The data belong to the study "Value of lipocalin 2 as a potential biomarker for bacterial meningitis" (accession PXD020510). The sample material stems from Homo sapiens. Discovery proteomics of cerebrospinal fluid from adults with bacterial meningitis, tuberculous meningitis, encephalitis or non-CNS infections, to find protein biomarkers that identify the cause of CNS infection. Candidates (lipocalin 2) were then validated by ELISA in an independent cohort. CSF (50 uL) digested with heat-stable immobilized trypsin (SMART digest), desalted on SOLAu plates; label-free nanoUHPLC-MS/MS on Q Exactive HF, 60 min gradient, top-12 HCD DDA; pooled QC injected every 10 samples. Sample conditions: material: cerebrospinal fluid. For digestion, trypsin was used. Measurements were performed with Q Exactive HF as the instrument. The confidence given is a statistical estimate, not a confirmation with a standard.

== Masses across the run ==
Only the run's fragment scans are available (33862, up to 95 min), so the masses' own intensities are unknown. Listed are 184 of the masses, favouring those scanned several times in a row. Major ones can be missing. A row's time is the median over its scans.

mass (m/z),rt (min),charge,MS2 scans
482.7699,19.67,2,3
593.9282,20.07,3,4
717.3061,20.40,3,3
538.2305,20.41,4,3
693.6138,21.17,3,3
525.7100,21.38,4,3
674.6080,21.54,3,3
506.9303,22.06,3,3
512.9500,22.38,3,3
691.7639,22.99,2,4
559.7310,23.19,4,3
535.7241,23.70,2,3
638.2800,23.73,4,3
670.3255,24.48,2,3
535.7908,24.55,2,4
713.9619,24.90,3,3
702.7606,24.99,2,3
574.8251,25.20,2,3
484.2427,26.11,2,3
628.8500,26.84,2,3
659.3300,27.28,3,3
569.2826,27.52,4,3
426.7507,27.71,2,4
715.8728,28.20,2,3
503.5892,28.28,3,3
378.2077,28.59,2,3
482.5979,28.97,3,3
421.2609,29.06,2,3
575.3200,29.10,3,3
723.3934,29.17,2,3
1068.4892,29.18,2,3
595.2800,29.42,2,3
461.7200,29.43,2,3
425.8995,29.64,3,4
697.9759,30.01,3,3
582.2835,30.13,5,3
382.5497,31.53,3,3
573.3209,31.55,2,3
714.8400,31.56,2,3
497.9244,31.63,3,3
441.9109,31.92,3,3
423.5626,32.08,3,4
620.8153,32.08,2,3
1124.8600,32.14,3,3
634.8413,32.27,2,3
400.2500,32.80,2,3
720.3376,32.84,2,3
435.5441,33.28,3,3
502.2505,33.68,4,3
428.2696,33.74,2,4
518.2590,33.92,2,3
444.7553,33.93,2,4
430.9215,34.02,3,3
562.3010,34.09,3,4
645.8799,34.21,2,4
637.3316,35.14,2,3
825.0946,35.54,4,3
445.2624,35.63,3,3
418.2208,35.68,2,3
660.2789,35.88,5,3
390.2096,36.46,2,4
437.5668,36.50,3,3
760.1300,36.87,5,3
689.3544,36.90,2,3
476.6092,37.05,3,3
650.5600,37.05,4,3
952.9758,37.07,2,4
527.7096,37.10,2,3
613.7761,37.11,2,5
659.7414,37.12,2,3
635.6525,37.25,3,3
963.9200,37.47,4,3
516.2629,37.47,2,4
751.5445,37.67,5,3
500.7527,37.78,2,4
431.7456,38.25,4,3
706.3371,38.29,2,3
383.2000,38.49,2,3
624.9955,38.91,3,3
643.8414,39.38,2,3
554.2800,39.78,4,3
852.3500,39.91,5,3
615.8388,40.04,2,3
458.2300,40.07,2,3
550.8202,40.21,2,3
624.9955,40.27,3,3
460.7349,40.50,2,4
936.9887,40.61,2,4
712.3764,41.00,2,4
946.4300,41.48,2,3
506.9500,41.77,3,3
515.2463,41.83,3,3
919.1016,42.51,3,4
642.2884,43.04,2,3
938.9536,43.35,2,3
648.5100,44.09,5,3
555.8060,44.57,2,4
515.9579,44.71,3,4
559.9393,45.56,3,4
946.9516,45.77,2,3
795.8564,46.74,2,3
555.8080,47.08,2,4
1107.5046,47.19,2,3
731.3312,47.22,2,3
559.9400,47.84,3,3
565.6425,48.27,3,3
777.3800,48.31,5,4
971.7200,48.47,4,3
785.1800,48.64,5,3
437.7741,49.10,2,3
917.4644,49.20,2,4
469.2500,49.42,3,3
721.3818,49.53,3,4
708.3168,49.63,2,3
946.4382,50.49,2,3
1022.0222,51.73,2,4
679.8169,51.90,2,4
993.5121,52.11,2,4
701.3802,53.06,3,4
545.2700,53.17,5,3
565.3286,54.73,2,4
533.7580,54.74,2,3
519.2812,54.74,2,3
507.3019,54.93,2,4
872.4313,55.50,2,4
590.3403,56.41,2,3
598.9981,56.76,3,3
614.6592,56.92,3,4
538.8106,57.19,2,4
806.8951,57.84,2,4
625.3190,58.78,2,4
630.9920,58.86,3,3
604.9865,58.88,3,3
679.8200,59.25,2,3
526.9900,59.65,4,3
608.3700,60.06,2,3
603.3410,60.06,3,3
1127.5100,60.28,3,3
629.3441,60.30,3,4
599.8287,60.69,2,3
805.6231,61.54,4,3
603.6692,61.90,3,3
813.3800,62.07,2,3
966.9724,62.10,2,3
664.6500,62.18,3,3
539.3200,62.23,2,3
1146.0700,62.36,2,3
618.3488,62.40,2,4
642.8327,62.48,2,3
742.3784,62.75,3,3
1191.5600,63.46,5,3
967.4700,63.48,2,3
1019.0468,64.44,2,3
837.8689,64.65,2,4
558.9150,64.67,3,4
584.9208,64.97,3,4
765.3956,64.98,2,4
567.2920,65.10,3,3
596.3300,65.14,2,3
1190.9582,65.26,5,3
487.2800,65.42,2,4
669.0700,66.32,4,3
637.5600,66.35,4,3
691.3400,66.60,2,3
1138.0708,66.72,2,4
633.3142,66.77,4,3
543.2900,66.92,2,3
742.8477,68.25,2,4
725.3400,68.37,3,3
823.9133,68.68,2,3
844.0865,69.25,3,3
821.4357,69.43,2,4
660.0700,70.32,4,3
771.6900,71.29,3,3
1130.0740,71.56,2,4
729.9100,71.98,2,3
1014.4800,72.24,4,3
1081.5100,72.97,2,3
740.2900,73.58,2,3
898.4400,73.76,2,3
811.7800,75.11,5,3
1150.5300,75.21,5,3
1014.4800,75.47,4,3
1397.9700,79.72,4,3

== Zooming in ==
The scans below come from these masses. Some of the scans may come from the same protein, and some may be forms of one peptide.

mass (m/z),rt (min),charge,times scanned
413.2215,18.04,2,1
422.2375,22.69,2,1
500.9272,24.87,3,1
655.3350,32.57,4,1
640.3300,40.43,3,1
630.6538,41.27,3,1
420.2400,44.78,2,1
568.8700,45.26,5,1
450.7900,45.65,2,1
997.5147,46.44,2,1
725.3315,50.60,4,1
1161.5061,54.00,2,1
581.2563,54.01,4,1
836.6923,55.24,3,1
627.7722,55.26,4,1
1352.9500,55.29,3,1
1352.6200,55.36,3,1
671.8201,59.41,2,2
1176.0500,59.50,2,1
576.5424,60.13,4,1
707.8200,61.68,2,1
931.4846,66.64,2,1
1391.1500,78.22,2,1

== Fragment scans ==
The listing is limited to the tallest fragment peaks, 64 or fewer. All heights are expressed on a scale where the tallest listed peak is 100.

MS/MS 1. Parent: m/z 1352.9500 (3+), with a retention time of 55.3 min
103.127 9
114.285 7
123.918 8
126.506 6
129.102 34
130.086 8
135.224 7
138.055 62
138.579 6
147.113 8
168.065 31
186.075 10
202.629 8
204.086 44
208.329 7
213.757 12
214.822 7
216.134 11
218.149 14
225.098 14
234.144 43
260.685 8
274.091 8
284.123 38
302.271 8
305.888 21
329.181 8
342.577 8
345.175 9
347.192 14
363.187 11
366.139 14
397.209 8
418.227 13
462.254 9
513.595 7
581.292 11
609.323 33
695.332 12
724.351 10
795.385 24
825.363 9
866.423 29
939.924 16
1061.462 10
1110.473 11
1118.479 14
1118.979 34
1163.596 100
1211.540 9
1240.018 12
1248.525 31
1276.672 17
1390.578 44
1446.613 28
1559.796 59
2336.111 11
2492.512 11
What each peak is:
* 129.10 = y1-H2O
* 218.15 = y2
* 225.10 = b2
* 347.19 = y3
* 418.23 = y4
* 695.33 = y6
* 581.29 = y5
* 1061.46 = b20-NH3++
* 147.11 = y1
* 329.18 = y3-H2O
* 130.09 = y1-NH3
Likeliest peptide: SHCIAEVENDEM[+15.9949]PADLPSLAADFVESKDVCKNYAEAK as its M+2 isotope, probability 40%; SHCIAEVEN[+0.9840]DEM[+15.9949]PADLPSLAADFVESKDVCKNYAEAK as its M+1 isotope, probability 10%; something else, probability 50%
From: Albumin (ALB, P02768), if the peptide is right

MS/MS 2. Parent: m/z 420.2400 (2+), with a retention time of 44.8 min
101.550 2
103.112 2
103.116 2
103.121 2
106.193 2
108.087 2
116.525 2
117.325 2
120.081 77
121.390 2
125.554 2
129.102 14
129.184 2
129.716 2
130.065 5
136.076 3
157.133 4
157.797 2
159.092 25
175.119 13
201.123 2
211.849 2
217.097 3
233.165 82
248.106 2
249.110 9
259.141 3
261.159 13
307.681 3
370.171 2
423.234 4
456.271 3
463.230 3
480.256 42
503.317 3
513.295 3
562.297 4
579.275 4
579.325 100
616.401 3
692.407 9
What each peak is:
* 579.33 = y5
* 233.17 = a2
* 120.08 = immonium F
* 480.26 = y4
* 175.12 = y1
* 261.16 = b2
* 692.41 = y6
* 562.30 = y5-NH3
* 423.23 = y3
* 259.14 = y2-NH3
* 463.23 = y4-NH3
Likeliest peptide: FIVGFTR, probability 90%
From: C-C motif chemokine 20 (CCL20, P78556) (or a close relative)

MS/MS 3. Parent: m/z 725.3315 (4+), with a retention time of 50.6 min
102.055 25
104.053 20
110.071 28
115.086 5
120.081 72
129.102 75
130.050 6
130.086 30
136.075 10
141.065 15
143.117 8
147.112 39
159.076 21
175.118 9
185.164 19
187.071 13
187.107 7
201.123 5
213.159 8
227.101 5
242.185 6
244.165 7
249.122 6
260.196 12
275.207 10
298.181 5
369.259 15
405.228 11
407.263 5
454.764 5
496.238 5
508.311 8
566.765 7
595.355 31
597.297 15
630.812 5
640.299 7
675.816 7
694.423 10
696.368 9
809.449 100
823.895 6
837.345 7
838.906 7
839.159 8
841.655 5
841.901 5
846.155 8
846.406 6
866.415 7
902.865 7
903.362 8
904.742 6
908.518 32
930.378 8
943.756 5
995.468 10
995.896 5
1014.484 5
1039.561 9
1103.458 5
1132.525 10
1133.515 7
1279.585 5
What each peak is:
* 809.45 = b7
* 129.10 = y1-H2O
* 120.08 = immonium F
* 147.11 = y1
* 908.52 = b8
* 595.36 = b5
* 130.09 = y1-NH3
* 110.07 = immonium H
* 102.06 = immonium E
* 104.05 = immonium M
* 185.16 = a2
* 369.26 = b3
* 260.20 = y2
* 405.23 = b7++
* 995.47 = y8
* 1132.53 = y9
* 694.42 = b6
* 1039.56 = b9
* 930.38 = y13++
* 213.16 = b2
* 508.31 = y4
* 566.77 = y9++
* 675.82 = y11++
* 640.30 = y10++
* 249.12 = internal-TF
* 242.19 = y2-H2O
* 995.90 = y14++
* 1279.59 = y10
* 454.76 = b8++
* 298.18 = b5++
* 407.26 = y3
* 227.10 = internal-PE
Likeliest peptide: LVRPEVDVMC[+305.0682]TAFHDNEETFLK, probability 40%; something else, probability 60%
From: Albumin (ALB, P02768), if the peptide is right

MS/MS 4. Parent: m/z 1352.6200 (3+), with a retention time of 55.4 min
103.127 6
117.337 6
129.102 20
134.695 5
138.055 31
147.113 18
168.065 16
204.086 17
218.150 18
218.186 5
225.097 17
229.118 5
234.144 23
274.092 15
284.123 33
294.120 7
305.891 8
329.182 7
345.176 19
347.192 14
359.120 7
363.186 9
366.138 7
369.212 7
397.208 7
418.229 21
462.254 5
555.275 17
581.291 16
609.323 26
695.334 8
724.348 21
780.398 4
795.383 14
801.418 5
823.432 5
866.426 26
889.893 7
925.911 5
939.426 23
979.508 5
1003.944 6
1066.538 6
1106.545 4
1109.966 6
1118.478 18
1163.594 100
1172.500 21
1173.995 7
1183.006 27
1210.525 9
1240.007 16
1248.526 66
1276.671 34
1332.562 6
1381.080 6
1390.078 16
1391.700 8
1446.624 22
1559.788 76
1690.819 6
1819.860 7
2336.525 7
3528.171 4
What each peak is:
* 418.23 = y4
* 129.10 = y1-H2O
* 147.11 = y1
* 218.15 = y2
* 225.10 = b2
* 581.29 = y5
* 347.19 = y3
* 695.33 = y6
* 329.18 = y3-H2O
* 823.43 = y7
Likeliest peptide: SHCIAEVENDEM[+15.9949]PADLPSLAADFVESKDVCKNYAEAK as its M+1 isotope, probability 50%; SHCIAEVEN[+0.9840]DEM[+15.9949]PADLPSLAADFVESKDVCKNYAEAK, probability 5%; something else, probability 45%
From: Albumin (ALB, P02768), if the peptide is right

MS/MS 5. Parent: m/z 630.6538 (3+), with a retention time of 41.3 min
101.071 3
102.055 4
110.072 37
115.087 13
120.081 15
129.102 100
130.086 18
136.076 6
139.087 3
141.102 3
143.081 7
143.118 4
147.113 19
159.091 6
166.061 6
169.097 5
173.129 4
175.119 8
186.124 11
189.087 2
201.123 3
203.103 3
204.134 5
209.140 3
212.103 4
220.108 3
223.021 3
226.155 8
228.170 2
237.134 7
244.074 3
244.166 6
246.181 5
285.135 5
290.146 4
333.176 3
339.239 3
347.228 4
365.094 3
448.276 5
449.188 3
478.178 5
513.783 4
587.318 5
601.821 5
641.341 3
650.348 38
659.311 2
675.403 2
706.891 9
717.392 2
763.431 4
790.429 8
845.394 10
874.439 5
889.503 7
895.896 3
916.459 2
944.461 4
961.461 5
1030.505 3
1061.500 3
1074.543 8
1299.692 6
What each peak is:
* 129.10 = y1-H2O
* 650.35 = y11++
* 147.11 = y1
* 130.09 = y1-NH3
* 115.09 = a2
* 186.12 = y2-H2O
* 706.89 = y12++
* 1074.54 = y9
* 143.08 = b2
* 1299.69 = y11
* 961.46 = y8
* 874.44 = y14++
* 204.13 = y2
* 478.18 = b4
* 601.82 = y10++
* 102.06 = immonium E
* 763.43 = y13++
* 449.19 = internal-C[+119.0041]LL
* 641.34 = y11-H2O++
* 365.09 = b3
* 333.18 = y3
* 339.24 = internal-LPK
* 717.39 = y6
Likeliest peptide: AAC[+119.0041]LLPKLDELRDEGK, probability 40%; something else, probability 60%
From: Albumin (ALB, P02768), if the peptide is right

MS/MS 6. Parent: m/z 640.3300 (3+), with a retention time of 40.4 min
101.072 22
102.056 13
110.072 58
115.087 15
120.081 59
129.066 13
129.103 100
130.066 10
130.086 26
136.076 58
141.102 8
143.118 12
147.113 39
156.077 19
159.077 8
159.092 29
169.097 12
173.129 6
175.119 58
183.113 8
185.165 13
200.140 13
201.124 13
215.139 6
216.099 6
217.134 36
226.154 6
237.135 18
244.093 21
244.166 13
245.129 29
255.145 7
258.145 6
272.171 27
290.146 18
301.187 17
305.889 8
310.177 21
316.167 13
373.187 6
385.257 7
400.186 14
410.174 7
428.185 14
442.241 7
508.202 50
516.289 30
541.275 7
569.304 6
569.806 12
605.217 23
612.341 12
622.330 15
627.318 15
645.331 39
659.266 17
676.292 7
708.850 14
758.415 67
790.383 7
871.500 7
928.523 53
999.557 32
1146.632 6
What each peak is:
* 758.42 = y7
* 120.08 = immonium F
* 175.12 = y1
* 928.52 = y9
* 645.33 = y6
* 999.56 = y10
* 516.29 = y5
* 659.27 = b6-NH3
* 627.32 = y6-H2O
* 316.17 = internal-PFA
* 102.06 = immonium E
* 676.29 = b6
* 871.50 = y8
* 373.19 = internal-PFAG
* 1146.63 = y11
Likeliest peptide: CTP[+15.9949]RVCPFAGILENGAVR, probability 35%; something else, probability 65%
From: Beta-2-glycoprotein 1 (APOH, P02749), if the peptide is right

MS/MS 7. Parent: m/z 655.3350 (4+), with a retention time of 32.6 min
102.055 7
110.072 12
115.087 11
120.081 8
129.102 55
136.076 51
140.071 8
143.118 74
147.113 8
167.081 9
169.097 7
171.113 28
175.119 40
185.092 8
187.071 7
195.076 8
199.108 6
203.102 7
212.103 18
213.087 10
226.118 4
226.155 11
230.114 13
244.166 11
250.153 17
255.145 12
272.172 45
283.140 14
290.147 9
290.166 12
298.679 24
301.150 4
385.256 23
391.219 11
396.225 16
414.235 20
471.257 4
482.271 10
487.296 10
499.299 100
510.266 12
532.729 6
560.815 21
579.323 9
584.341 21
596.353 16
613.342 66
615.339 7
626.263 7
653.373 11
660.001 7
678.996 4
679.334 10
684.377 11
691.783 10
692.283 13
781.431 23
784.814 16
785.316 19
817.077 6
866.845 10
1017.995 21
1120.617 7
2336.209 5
What each peak is:
* 143.12 = a2
* 129.10 = y1-H2O
* 171.11 = b2
* 584.34 = y6
* 414.24 = b4
* 396.23 = b4-H2O
* 283.14 = internal-QPG
* 244.17 = y2
* 226.16 = y2-H2O
* 147.11 = y1
* 199.11 = b4-NH3++
* 471.26 = b5
* 301.15 = internal-KDG
Likeliest peptide: GLKDGTILC[+305.0682]TLMNKLQPGSVPK, probability 30%; something else, probability 70%
From: Calponin-2 (CNN2, Q99439), if the peptide is right

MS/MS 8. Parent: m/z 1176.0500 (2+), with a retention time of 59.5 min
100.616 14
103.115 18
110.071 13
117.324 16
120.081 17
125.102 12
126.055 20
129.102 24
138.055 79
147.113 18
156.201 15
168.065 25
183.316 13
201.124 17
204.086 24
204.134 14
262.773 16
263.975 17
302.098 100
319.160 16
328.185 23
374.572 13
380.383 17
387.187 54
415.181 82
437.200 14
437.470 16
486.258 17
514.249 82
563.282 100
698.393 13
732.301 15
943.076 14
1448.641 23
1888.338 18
What each peak is:
* 302.10 = b3
* 563.28 = y5
* 514.25 = b5
* 415.18 = b4
* 387.19 = a4
* 129.10 = y1-H2O
* 1448.64 = y14
* 328.19 = internal-DIV
* 147.11 = y1
* 486.26 = a5
* 120.08 = immonium F
* 319.16 = y3
* 204.13 = y2
* 110.07 = immonium H
Likeliest peptide: DADIVIQFGVAEHGDGYPFDGK as its M+1 isotope, probability 80%; DADIVIQ(+0.98)FGVAEHGDGYPFDGK, probability 10%
From: Matrix metalloproteinase-9 (MMP9, P14780)

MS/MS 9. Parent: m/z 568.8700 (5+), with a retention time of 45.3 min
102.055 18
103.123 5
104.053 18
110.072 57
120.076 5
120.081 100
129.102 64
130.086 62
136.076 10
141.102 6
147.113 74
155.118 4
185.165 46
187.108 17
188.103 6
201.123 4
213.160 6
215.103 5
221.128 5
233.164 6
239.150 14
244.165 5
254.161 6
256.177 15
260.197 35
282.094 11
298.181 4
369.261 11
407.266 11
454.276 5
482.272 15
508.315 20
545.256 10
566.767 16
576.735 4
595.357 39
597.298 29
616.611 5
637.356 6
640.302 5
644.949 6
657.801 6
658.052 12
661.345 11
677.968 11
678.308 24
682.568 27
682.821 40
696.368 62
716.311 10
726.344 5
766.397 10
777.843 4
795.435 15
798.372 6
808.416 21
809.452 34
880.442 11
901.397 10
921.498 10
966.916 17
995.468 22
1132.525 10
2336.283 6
What each peak is:
* 120.08 = immonium F
* 147.11 = y1
* 129.10 = y1-H2O
* 130.09 = y1-NH3
* 110.07 = immonium H
* 185.17 = a2
* 595.36 = b5
* 809.45 = b7
* 678.31 = y16+++ iso1
* 102.06 = immonium E
* 104.05 = immonium M
* 187.11 = internal-VD-CO
* 966.92 = y15++
* 482.27 = internal-VRPE
* 256.18 = internal-VR
* 677.97 = y16+++
* 369.26 = b3
* 716.31 = y17+++
* 901.40 = y14++
* 644.95 = y15+++
* 254.16 = internal-RP
* 213.16 = b2
* 215.10 = internal-VD
* 298.18 = b5++
Likeliest peptide: LVRPEVDVMC[+119.0041]TAFHDNEETFLKK, probability 30%; something else, probability 70%
From: Albumin (ALB, P02768), if the peptide is right

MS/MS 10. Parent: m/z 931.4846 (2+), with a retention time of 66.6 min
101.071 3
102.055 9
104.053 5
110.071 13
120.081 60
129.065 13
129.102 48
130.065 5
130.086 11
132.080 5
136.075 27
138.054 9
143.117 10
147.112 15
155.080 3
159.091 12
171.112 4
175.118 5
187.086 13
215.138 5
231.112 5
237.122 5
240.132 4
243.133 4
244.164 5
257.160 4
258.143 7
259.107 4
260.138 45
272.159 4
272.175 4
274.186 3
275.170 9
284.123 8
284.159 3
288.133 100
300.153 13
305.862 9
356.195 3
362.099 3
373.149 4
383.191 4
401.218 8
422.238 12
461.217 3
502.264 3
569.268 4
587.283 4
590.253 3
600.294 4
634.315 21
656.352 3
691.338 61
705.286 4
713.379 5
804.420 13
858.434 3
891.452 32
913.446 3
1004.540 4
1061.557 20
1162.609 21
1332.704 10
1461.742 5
What each peak is:
* 288.13 = b2
* 691.34 = y6
* 120.08 = immonium F
* 129.10 = y1-H2O
* 260.14 = a2
* 891.45 = y8
* 634.32 = y5
* 1162.61 = y11
* 1061.56 = y10
* 147.11 = y1
* 300.15 = internal-IEG
* 804.42 = y7
* 422.24 = y3
* 159.09 = immonium W
* 130.09 = y1-NH3
* 143.12 = internal-GL-CO
* 1332.70 = y13
* 275.17 = y2
* 102.06 = immonium E
* 401.22 = b3
* 258.14 = y2-NH3
* 1461.74 = y14
* 215.14 = internal-LT
* 383.19 = internal-IGPD
* 569.27 = b5-H2O
* 171.11 = internal-GL
* 257.16 = y2-H2O
* 1004.54 = y9
* 272.16 = internal-GLT
* 587.28 = b5
* 243.13 = internal-IE
* 101.07 = immonium Q
* 155.08 = internal-GP
* 858.43 = b8
Likeliest peptide: TWIEGLTGLSIGPDFQK, probability 99%
From: Calponin-2 (CNN2, Q99439)

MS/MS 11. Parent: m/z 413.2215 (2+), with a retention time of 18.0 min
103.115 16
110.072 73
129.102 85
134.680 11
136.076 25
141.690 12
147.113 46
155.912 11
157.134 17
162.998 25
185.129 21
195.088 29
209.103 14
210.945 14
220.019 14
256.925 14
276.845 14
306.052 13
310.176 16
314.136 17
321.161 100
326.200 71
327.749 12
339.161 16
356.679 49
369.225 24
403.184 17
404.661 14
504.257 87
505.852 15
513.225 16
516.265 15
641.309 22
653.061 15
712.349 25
What each peak is:
* 321.16 = y5++
* 504.26 = y4
* 129.10 = y1-H2O
* 110.07 = immonium H
* 356.68 = y6++
* 147.11 = y1
* 195.09 = internal-HG
* 712.35 = y6
* 136.08 = immonium Y
* 641.31 = y5
* 185.13 = b2
* 403.18 = internal-AHGH
* 157.13 = a2
* 310.18 = y2
* 516.27 = b5
* 209.10 = internal-AH
Likeliest peptide: IAHGHYK, probability 98%
From: C4b-binding protein alpha chain (C4BPA, P04003)

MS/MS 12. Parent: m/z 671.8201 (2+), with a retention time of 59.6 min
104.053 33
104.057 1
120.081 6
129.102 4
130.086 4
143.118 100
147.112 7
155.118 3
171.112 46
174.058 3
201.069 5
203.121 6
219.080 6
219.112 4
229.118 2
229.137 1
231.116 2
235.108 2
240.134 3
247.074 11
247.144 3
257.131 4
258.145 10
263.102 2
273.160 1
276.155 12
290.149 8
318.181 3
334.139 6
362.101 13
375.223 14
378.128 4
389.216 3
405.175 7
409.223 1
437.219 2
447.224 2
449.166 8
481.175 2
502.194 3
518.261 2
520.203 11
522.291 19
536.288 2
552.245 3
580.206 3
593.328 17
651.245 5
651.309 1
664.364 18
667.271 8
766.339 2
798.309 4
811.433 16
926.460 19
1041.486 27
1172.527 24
What each peak is:
* 143.12 = a2
* 171.11 = b2
* 104.05 = immonium M
* 1041.49 = y9
* 1172.53 = y10
* 926.46 = y8
* 522.29 = y4
* 664.36 = y6
* 593.33 = y5
* 811.43 = y7
* 375.22 = y3
* 362.10 = internal-MDD
* 276.16 = y2
* 247.07 = internal-MD
* 258.15 = y2-H2O
* 290.15 = internal-FAA
* 449.17 = internal-DDFA
* 147.11 = y1
* 405.18 = internal-DFAA
* 120.08 = immonium F
* 334.14 = internal-DFA
* 203.12 = internal-VM-CO
* 219.08 = internal-MD-CO
* 130.09 = y1-NH3
* 219.11 = internal-FA
* 378.13 = internal-DDF
* 129.10 = y1-H2O
* 389.22 = internal-AAFV
* 318.18 = internal-AFV
* 247.14 = internal-FV
* 263.10 = internal-DF
* 231.12 = internal-VM
* 437.22 = internal-FAAF
* 229.12 = internal-VE
* 235.11 = internal-DF-CO
* 447.22 = internal-AFVE
Likeliest peptide: AVMDDFAAFVEK, probability 99%
From: Albumin (ALB, P02768)

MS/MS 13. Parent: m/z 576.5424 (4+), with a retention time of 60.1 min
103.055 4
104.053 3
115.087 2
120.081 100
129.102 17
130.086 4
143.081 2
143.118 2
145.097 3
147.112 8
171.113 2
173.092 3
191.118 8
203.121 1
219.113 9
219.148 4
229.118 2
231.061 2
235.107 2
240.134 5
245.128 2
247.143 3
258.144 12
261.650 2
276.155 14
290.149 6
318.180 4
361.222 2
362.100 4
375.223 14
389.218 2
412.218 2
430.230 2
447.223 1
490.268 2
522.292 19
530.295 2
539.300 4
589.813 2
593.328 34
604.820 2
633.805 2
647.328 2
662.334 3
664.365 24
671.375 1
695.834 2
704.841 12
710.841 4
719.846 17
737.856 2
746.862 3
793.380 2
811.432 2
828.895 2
Against scan 12, this peptide measures about 960.51 Da heavier. Recurring here: that scan's y1, y2, y3, y4, y5, y6 and y7.
What each peak is:
* 120.08 = immonium F
* 593.33 = y5
* 664.37 = y6
* 522.29 = y4
* 129.10 = y1-H2O
* 276.16 = y2
* 375.22 = y3
* 258.14 = y2-H2O
* 219.11 = internal-FA
* 147.11 = y1
* 191.12 = internal-FA-CO
* 290.15 = internal-FAA
* 130.09 = y1-NH3
* 362.10 = internal-MDD
* 318.18 = internal-AFV
* 219.15 = internal-FV-CO
* 247.14 = internal-FV
* 104.05 = immonium M
* 145.10 = a2
* 173.09 = b2
* 746.86 = b12++
* 261.65 = y4++
* 737.86 = b12-H2O++
* 171.11 = internal-AV
* 811.43 = y7
* 143.12 = internal-AV-CO
* 229.12 = internal-VE
* 115.09 = internal-AA-CO
* 143.08 = internal-AA
* 412.22 = b4-H2O
* 430.23 = b4
* 389.22 = internal-AAFV
* 231.06 = internal-DD
* 671.38 = b6
* 447.22 = internal-AFVE
Likeliest peptide: ATKEQLK(+162.05)AVMDDFAAFVEK, probability 85%; something else, probability 15%
From: Albumin (ALB, P02768)

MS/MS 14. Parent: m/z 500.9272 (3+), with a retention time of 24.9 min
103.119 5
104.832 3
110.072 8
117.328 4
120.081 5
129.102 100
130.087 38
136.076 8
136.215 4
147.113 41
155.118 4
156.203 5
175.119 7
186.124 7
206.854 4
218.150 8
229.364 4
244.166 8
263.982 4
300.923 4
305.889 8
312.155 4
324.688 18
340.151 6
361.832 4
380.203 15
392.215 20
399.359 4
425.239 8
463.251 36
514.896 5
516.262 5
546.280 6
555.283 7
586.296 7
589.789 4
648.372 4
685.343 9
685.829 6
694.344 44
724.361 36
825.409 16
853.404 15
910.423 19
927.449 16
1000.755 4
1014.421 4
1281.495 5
What each peak is:
* 129.10 = y1-H2O
* 694.34 = y13++
* 147.11 = y1
* 130.09 = y1-NH3
* 724.36 = b6
* 463.25 = y5
* 392.22 = y4
* 910.42 = b8
* 324.69 = y7++
* 825.41 = a7
* 380.20 = y8-H2O++
* 853.40 = b7
* 685.34 = y13-H2O++
* 218.15 = y2
* 186.12 = internal-GK
* 555.28 = b10++
* 546.28 = b10-H2O++
* 340.15 = b3
* 685.83 = y13-NH3++
* 516.26 = y10-NH3++
* 589.79 = b11-H2O++
* 312.16 = a3
* 648.37 = y7
Likeliest peptide: LD(-18.01)ELRDEGKASSAK, probability 50%; LDE(-18.01)LRDEGKASSAK, probability 25%; LDELRD(-18.01)EGKASSAK, probability 10%; LDELRDE(-18.01)GKASSAK, probability 5%
From: Albumin (ALB, P02768)

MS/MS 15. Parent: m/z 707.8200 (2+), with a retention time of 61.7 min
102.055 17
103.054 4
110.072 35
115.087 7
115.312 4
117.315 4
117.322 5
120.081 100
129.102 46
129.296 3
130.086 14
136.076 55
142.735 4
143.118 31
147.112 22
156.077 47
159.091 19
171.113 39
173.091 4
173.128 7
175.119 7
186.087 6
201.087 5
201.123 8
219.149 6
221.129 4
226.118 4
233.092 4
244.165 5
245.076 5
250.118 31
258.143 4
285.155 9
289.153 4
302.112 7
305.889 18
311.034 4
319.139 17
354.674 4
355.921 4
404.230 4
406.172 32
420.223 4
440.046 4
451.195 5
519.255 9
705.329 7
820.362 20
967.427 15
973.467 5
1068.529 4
What each peak is:
* 120.08 = immonium F
* 136.08 = immonium Y
* 156.08 = y1
* 171.11 = b2
* 110.07 = immonium H
* 406.17 = y3
* 143.12 = a2
* 820.36 = y6
* 159.09 = immonium W
* 319.14 = y2
* 967.43 = y7
* 519.26 = y4
* 285.16 = b3
* 201.12 = internal-IS
* 705.33 = y5
* 173.13 = internal-IS-CO
* 302.11 = internal-DW
* 186.09 = internal-AN
Likeliest peptide: VANYFDWISYH, probability 99%
From: Complement factor I (CFI, P05156)

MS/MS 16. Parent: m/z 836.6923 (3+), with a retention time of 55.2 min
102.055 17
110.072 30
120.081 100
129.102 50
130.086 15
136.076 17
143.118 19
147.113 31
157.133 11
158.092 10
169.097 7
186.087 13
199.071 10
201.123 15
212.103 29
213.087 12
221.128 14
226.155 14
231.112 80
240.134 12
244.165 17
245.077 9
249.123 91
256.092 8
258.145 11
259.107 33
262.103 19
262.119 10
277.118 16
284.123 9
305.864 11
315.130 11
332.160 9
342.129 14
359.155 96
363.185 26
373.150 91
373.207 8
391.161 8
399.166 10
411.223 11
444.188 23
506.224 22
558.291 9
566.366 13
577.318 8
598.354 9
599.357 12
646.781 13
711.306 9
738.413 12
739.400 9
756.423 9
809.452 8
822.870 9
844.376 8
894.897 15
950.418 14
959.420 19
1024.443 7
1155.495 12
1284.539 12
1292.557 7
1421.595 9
What each peak is:
* 120.08 = immonium F
* 249.12 = a2
* 373.15 = b3-H2O
* 129.10 = y1-H2O
* 259.11 = b2-H2O
* 147.11 = y1
* 110.07 = immonium H
* 363.19 = y3
* 444.19 = b4-H2O
* 959.42 = y14++
* 102.06 = a1
* 277.12 = b2
* 130.09 = y1-NH3
* 201.12 = internal-LS
* 950.42 = y14-H2O++
* 186.09 = internal-NA
* 1284.54 = y9
* 315.13 = internal-NAE
* 258.15 = y2-H2O
* 158.09 = internal-NA-CO
* 262.12 = internal-FN
* 711.31 = y10++
* 1421.60 = y10
* 391.16 = b3
* 577.32 = y5
Likeliest peptide: EFNAETFTFHADIC[+305.0682]TLSEK, probability 35%; something else, probability 65%
From: Albumin (ALB, P02768), if the peptide is right

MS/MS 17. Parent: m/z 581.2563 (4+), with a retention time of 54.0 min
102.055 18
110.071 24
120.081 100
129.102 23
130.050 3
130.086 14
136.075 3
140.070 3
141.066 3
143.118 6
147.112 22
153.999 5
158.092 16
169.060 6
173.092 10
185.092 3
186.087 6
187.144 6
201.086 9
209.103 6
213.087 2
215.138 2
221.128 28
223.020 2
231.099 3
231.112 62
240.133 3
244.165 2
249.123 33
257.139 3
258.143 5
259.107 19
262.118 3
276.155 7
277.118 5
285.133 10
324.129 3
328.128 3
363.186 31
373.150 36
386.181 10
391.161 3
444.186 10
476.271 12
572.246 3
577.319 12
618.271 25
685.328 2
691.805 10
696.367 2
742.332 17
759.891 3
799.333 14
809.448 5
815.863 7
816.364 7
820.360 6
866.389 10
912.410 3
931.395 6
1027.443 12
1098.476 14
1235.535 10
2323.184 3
What each peak is:
* 120.08 = immonium F
* 373.15 = b3-H2O
* 249.12 = a2
* 363.19 = y3
* 618.27 = y10++
* 110.07 = immonium H
* 129.10 = y1-H2O
* 147.11 = y1
* 259.11 = b2-H2O
* 102.06 = a1
* 742.33 = y12++
* 158.09 = internal-NA-CO
* 799.33 = y6
* 130.09 = y1-NH3
* 1098.48 = y9
* 476.27 = y4
* 577.32 = y5
* 1027.44 = y8
* 691.81 = y11++
* 1235.54 = y10
* 444.19 = b4-H2O
* 173.09 = y3-H2O++
* 386.18 = internal-TFH
* 866.39 = y14++
* 285.13 = internal-FH
* 201.09 = internal-AE
* 816.36 = y13++ iso1
* 815.86 = y13++
* 276.16 = y2
* 186.09 = internal-NA
* 209.10 = internal-HA
* 187.14 = internal-TL-CO
* 277.12 = b2
* 258.14 = y2-H2O
* 231.10 = internal-ET
* 324.13 = internal-HAD
* 262.12 = internal-FN
* 391.16 = b3
* 912.41 = y7
* 257.14 = internal-FH-CO
* 213.09 = internal-ET-H2O
* 215.14 = internal-TL
Likeliest peptide: EFNAETFTFHADIC[+119.0041]TLSEK, probability 40%; something else, probability 60%
From: Albumin (ALB, P02768), if the peptide is right

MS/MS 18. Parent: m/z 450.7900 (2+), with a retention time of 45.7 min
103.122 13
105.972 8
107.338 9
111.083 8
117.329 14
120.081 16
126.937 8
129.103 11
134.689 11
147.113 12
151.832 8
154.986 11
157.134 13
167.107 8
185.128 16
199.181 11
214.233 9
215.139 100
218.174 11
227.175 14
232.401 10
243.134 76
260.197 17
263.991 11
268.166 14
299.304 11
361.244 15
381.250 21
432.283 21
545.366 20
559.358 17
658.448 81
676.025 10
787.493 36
What each peak is:
* 215.14 = a2
* 658.45 = y6
* 243.13 = b2
* 787.49 = y7
* 432.28 = y4
* 545.37 = y5
* 260.20 = y2
* 185.13 = internal-IA
* 361.24 = y3
* 227.18 = internal-II
* 157.13 = internal-IA-CO
* 147.11 = y1
* 199.18 = internal-II-CO
* 129.10 = y1-H2O
Likeliest peptide: IEIIATLK, probability 99%
From: C-X-C motif chemokine 9 (CXCL9, Q07325)

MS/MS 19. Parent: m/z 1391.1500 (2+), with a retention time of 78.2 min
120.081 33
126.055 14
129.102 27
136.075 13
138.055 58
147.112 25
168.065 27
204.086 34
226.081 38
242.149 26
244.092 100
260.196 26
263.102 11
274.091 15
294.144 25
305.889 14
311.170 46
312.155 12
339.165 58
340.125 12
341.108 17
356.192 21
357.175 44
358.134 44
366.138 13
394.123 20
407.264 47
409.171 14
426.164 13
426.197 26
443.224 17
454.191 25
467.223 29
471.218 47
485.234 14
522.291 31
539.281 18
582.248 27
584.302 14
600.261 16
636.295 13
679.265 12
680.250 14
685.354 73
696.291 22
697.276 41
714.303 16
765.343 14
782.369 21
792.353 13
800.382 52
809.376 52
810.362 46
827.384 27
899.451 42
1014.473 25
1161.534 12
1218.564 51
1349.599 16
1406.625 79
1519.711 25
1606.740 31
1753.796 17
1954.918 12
What each peak is:
* 244.09 = b2
* 1406.63 = y12
* 685.35 = y5
* 339.17 = b3-H2O
* 800.38 = y6
* 809.38 = b7-H2O
* 1218.56 = y10
* 471.22 = internal-NIQD
* 407.26 = y3
* 810.36 = b7-NH3
* 358.13 = internal-QDN
* 357.18 = b3
* 899.45 = y7
* 697.28 = b6-NH3
* 226.08 = b2-H2O
* 120.08 = immonium F
* 522.29 = y4
* 1606.74 = y14
* 467.22 = b4-H2O
* 129.10 = y1-H2O
* 582.25 = b5-H2O
* 827.38 = b7
* 242.15 = internal-IQ
* 260.20 = y2
* 1519.71 = y13
* 1014.47 = y8
* 147.11 = y1
* 696.29 = b6-H2O
* 782.37 = y6-H2O
* 356.19 = internal-NIQ
* 394.12 = internal-DYD
* 1753.80 = y15
* 600.26 = b5
* 714.30 = b6
* 1349.60 = y11
* 485.23 = b4
* 426.16 = internal-YDF
* 136.08 = immonium Y
* 1161.53 = y9
* 263.10 = internal-FD
Likeliest peptide: ENIQDNISLFSLGMGFDVDYDFLK as its M+1 isotope, probability 99%
From: Inter-alpha-trypsin inhibitor heavy chain H2 (ITIH2, P19823)

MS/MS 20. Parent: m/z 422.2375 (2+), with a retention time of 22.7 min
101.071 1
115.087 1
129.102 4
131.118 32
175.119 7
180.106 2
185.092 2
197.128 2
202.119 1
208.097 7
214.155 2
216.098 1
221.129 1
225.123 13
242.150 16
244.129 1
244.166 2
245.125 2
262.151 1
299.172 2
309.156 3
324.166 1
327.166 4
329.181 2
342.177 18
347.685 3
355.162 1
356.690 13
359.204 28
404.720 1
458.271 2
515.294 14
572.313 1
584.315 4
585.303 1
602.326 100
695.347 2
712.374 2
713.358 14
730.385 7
What each peak is:
* 602.33 = y5
* 242.15 = b2
* 713.36 = y6-NH3
* 356.69 = y6-H2O++
* 225.12 = b2-NH3
* 175.12 = y1
* 730.39 = y6
* 584.32 = y5-H2O
* 214.16 = a2
* 712.37 = y6-H2O
* 299.17 = b3
* 101.07 = immonium Q
* 585.30 = y5-NH3
Likeliest peptide: IQGLEQR, probability 60%; something else, probability 40%

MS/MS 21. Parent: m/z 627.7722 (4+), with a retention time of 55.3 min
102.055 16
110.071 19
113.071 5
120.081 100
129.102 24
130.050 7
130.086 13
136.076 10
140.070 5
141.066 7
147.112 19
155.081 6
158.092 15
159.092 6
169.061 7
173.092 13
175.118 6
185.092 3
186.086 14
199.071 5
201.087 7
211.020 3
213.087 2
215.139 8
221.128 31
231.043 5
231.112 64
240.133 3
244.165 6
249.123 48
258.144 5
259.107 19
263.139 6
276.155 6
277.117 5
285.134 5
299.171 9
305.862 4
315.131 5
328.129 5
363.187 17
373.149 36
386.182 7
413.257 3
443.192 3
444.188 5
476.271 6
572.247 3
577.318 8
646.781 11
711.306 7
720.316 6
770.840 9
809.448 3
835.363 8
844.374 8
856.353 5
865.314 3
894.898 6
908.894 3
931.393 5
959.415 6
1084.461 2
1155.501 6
What each peak is:
* 120.08 = immonium F
* 249.12 = a2
* 373.15 = b3-H2O
* 129.10 = y1-H2O
* 110.07 = immonium H
* 259.11 = b2-H2O
* 147.11 = y1
* 363.19 = y3
* 102.06 = a1
* 158.09 = internal-NA-CO
* 186.09 = internal-NA
* 130.09 = y1-NH3
* 173.09 = y3-H2O++
* 835.36 = y12++
* 577.32 = y5
* 215.14 = internal-TL
* 711.31 = y10++
* 386.18 = internal-TFH
* 201.09 = internal-AE
* 276.16 = y2
* 959.42 = y14++
* 476.27 = y4
* 444.19 = b4-H2O
* 277.12 = b2
* 258.14 = y2-H2O
* 285.13 = internal-FH
* 315.13 = internal-NAE
* 908.89 = y13++
Likeliest peptide: EFNAETFTFHADIC[+305.0682]TLSEK, probability 40%; something else, probability 60%
From: Albumin (ALB, P02768), if the peptide is right

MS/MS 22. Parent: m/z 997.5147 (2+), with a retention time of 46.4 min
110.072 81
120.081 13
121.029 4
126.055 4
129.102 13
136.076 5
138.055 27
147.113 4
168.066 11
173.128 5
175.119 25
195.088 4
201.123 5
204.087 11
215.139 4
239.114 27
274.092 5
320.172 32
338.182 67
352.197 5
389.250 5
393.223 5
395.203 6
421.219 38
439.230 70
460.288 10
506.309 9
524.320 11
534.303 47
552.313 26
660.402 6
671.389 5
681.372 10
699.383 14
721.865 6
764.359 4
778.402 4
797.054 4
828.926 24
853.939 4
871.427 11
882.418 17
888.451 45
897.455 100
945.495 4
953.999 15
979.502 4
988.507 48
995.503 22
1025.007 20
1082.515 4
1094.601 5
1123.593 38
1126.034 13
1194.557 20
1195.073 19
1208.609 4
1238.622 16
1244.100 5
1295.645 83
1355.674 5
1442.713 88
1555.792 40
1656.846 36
What each peak is:
* 897.46 = y15++
* 1442.71 = y12
* 1295.65 = y11
* 110.07 = immonium H
* 439.23 = b4
* 338.18 = b3
* 988.51 = prec-H2O++
* 534.30 = b5-H2O
* 888.45 = y15-H2O++
* 1555.79 = y13
* 1123.59 = y9
* 421.22 = b4-H2O
* 1656.85 = y14
* 320.17 = b3-H2O
* 239.11 = internal-HT
* 552.31 = b5
* 175.12 = y1
* 828.93 = y14++
* 995.50 = y8
* 882.42 = y7
* 1238.62 = y10
* 954.00 = y16++
* 699.38 = b6
* 120.08 = immonium F
* 524.32 = a5
* 871.43 = b8
* 681.37 = b6-H2O
* 460.29 = y4
* 721.87 = y12++
* 660.40 = y6
* 352.20 = internal-LHT
* 389.25 = y3
* 201.12 = b2
* 1094.60 = b10-H2O
* 671.39 = a6
* 173.13 = a2
* 778.40 = y13++
* 215.14 = internal-TL
Likeliest peptide: SLHTLFGDKLC[+119.0041]TVATLR, probability 40%; something else, probability 60%
From: Albumin (ALB, P02768), if the peptide is right

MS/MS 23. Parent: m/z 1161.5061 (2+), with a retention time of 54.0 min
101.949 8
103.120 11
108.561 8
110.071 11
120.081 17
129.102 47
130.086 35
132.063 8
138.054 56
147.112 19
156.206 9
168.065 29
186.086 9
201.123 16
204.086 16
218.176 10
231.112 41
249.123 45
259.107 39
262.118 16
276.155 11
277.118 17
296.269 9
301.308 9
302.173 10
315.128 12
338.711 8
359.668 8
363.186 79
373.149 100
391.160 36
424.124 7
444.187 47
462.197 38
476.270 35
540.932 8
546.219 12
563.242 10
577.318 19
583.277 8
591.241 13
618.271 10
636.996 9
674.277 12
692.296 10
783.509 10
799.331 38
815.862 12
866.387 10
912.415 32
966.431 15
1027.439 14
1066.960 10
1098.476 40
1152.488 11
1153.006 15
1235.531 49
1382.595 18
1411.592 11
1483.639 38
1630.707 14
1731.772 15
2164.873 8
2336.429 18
What each peak is:
* 373.15 = b3-H2O
* 363.19 = y3
* 1235.53 = y10
* 444.19 = b4-H2O
* 129.10 = y1-H2O
* 249.12 = a2
* 1098.48 = y9
* 259.11 = b2-H2O
* 799.33 = y6
* 1483.64 = y12
* 462.20 = b4
* 391.16 = b3
* 476.27 = y4
* 130.09 = y1-NH3
* 912.42 = y7
* 577.32 = y5
* 147.11 = y1
* 1382.60 = y11
* 120.08 = immonium F
* 277.12 = b2
* 262.12 = internal-FN
* 201.12 = internal-LS
* 1731.77 = y14
* 966.43 = y16++
* 1027.44 = y8
* 1630.71 = y13
* 591.24 = b5
* 815.86 = y13++
* 674.28 = b6-H2O
* 315.13 = internal-NAE
* 110.07 = immonium H
* 1152.49 = prec-H2O++
* 276.16 = y2
* 563.24 = a5
* 866.39 = y14++
* 618.27 = y10++
* 302.17 = internal-TLS
* 186.09 = internal-NA
Likeliest peptide: EFNAETFTFHADIC[+119.0041]TLSEK, probability 40%; something else, probability 60%
From: Albumin (ALB, P02768), if the peptide is right

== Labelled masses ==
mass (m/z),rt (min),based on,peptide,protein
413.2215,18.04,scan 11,IAHGHYK,C4BPA
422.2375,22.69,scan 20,IQGLEQR (uncertain),-
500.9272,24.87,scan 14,LD(-18.01)ELRDEGKASSAK (site uncertain),ALB
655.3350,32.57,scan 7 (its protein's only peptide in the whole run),GLKDGTILC[+305.0682]TLMNKLQPGSVPK (only a guess),"CNN2, if the peptide is right (rests on one peptide)"
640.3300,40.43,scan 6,CTP[+15.9949]RVCPFAGILENGAVR (only a guess),"APOH, if the peptide is right"
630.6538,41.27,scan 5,AAC[+119.0041]LLPKLDELRDEGK (only a guess),"ALB, if the peptide is right"
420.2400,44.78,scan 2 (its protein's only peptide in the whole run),FIVGFTR,CCL20 (or a close relative) (rests on one peptide)
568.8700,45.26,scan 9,LVRPEVDVMC[+119.0041]TAFHDNEETFLKK (only a guess),"ALB, if the peptide is right"
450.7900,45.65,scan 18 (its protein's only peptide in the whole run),IEIIATLK,CXCL9 (rests on one peptide)
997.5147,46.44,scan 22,SLHTLFGDKLC[+119.0041]TVATLR (only a guess),"ALB, if the peptide is right"
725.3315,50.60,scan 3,LVRPEVDVMC[+305.0682]TAFHDNEETFLK (only a guess),"ALB, if the peptide is right"
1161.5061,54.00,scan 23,EFNAETFTFHADIC[+119.0041]TLSEK (only a guess),"ALB, if the peptide is right"
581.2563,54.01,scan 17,EFNAETFTFHADIC[+119.0041]TLSEK (only a guess),"ALB, if the peptide is right"
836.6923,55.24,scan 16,EFNAETFTFHADIC[+305.0682]TLSEK (only a guess),"ALB, if the peptide is right"
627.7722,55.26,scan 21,EFNAETFTFHADIC[+305.0682]TLSEK (only a guess),"ALB, if the peptide is right"
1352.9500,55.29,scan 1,SHCIAEVENDEM[+15.9949]PADLPSLAADFVESKDVCKNYAEAK as its M+2 isotope (only a guess),"ALB, if the peptide is right"
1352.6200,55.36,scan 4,SHCIAEVENDEM[+15.9949]PADLPSLAADFVESKDVCKNYAEAK as its M+1 isotope (only a guess),"ALB, if the peptide is right"
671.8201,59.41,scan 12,AVMDDFAAFVEK,ALB
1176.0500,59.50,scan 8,DADIVIQFGVAEHGDGYPFDGK as its M+1 isotope (uncertain),MMP9
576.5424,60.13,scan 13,ATKEQLK(+162.05)AVMDDFAAFVEK,ALB
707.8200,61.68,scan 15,VANYFDWISYH,CFI
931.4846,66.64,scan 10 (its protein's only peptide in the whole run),TWIEGLTGLSIGPDFQK,CNN2 (rests on one peptide)
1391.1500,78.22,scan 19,ENIQDNISLFSLGMGFDVDYDFLK as its M+1 isotope,ITIH2

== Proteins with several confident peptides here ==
- Scans 12, 13 and 14: 3 peptides of Albumin (ALB, P02768). These scans cover residues 206-219 and 563-581 of its 609 residues. Scans 1, 3, 4, 5, 9, 16, 17, 21, 22 and 23 may belong here too.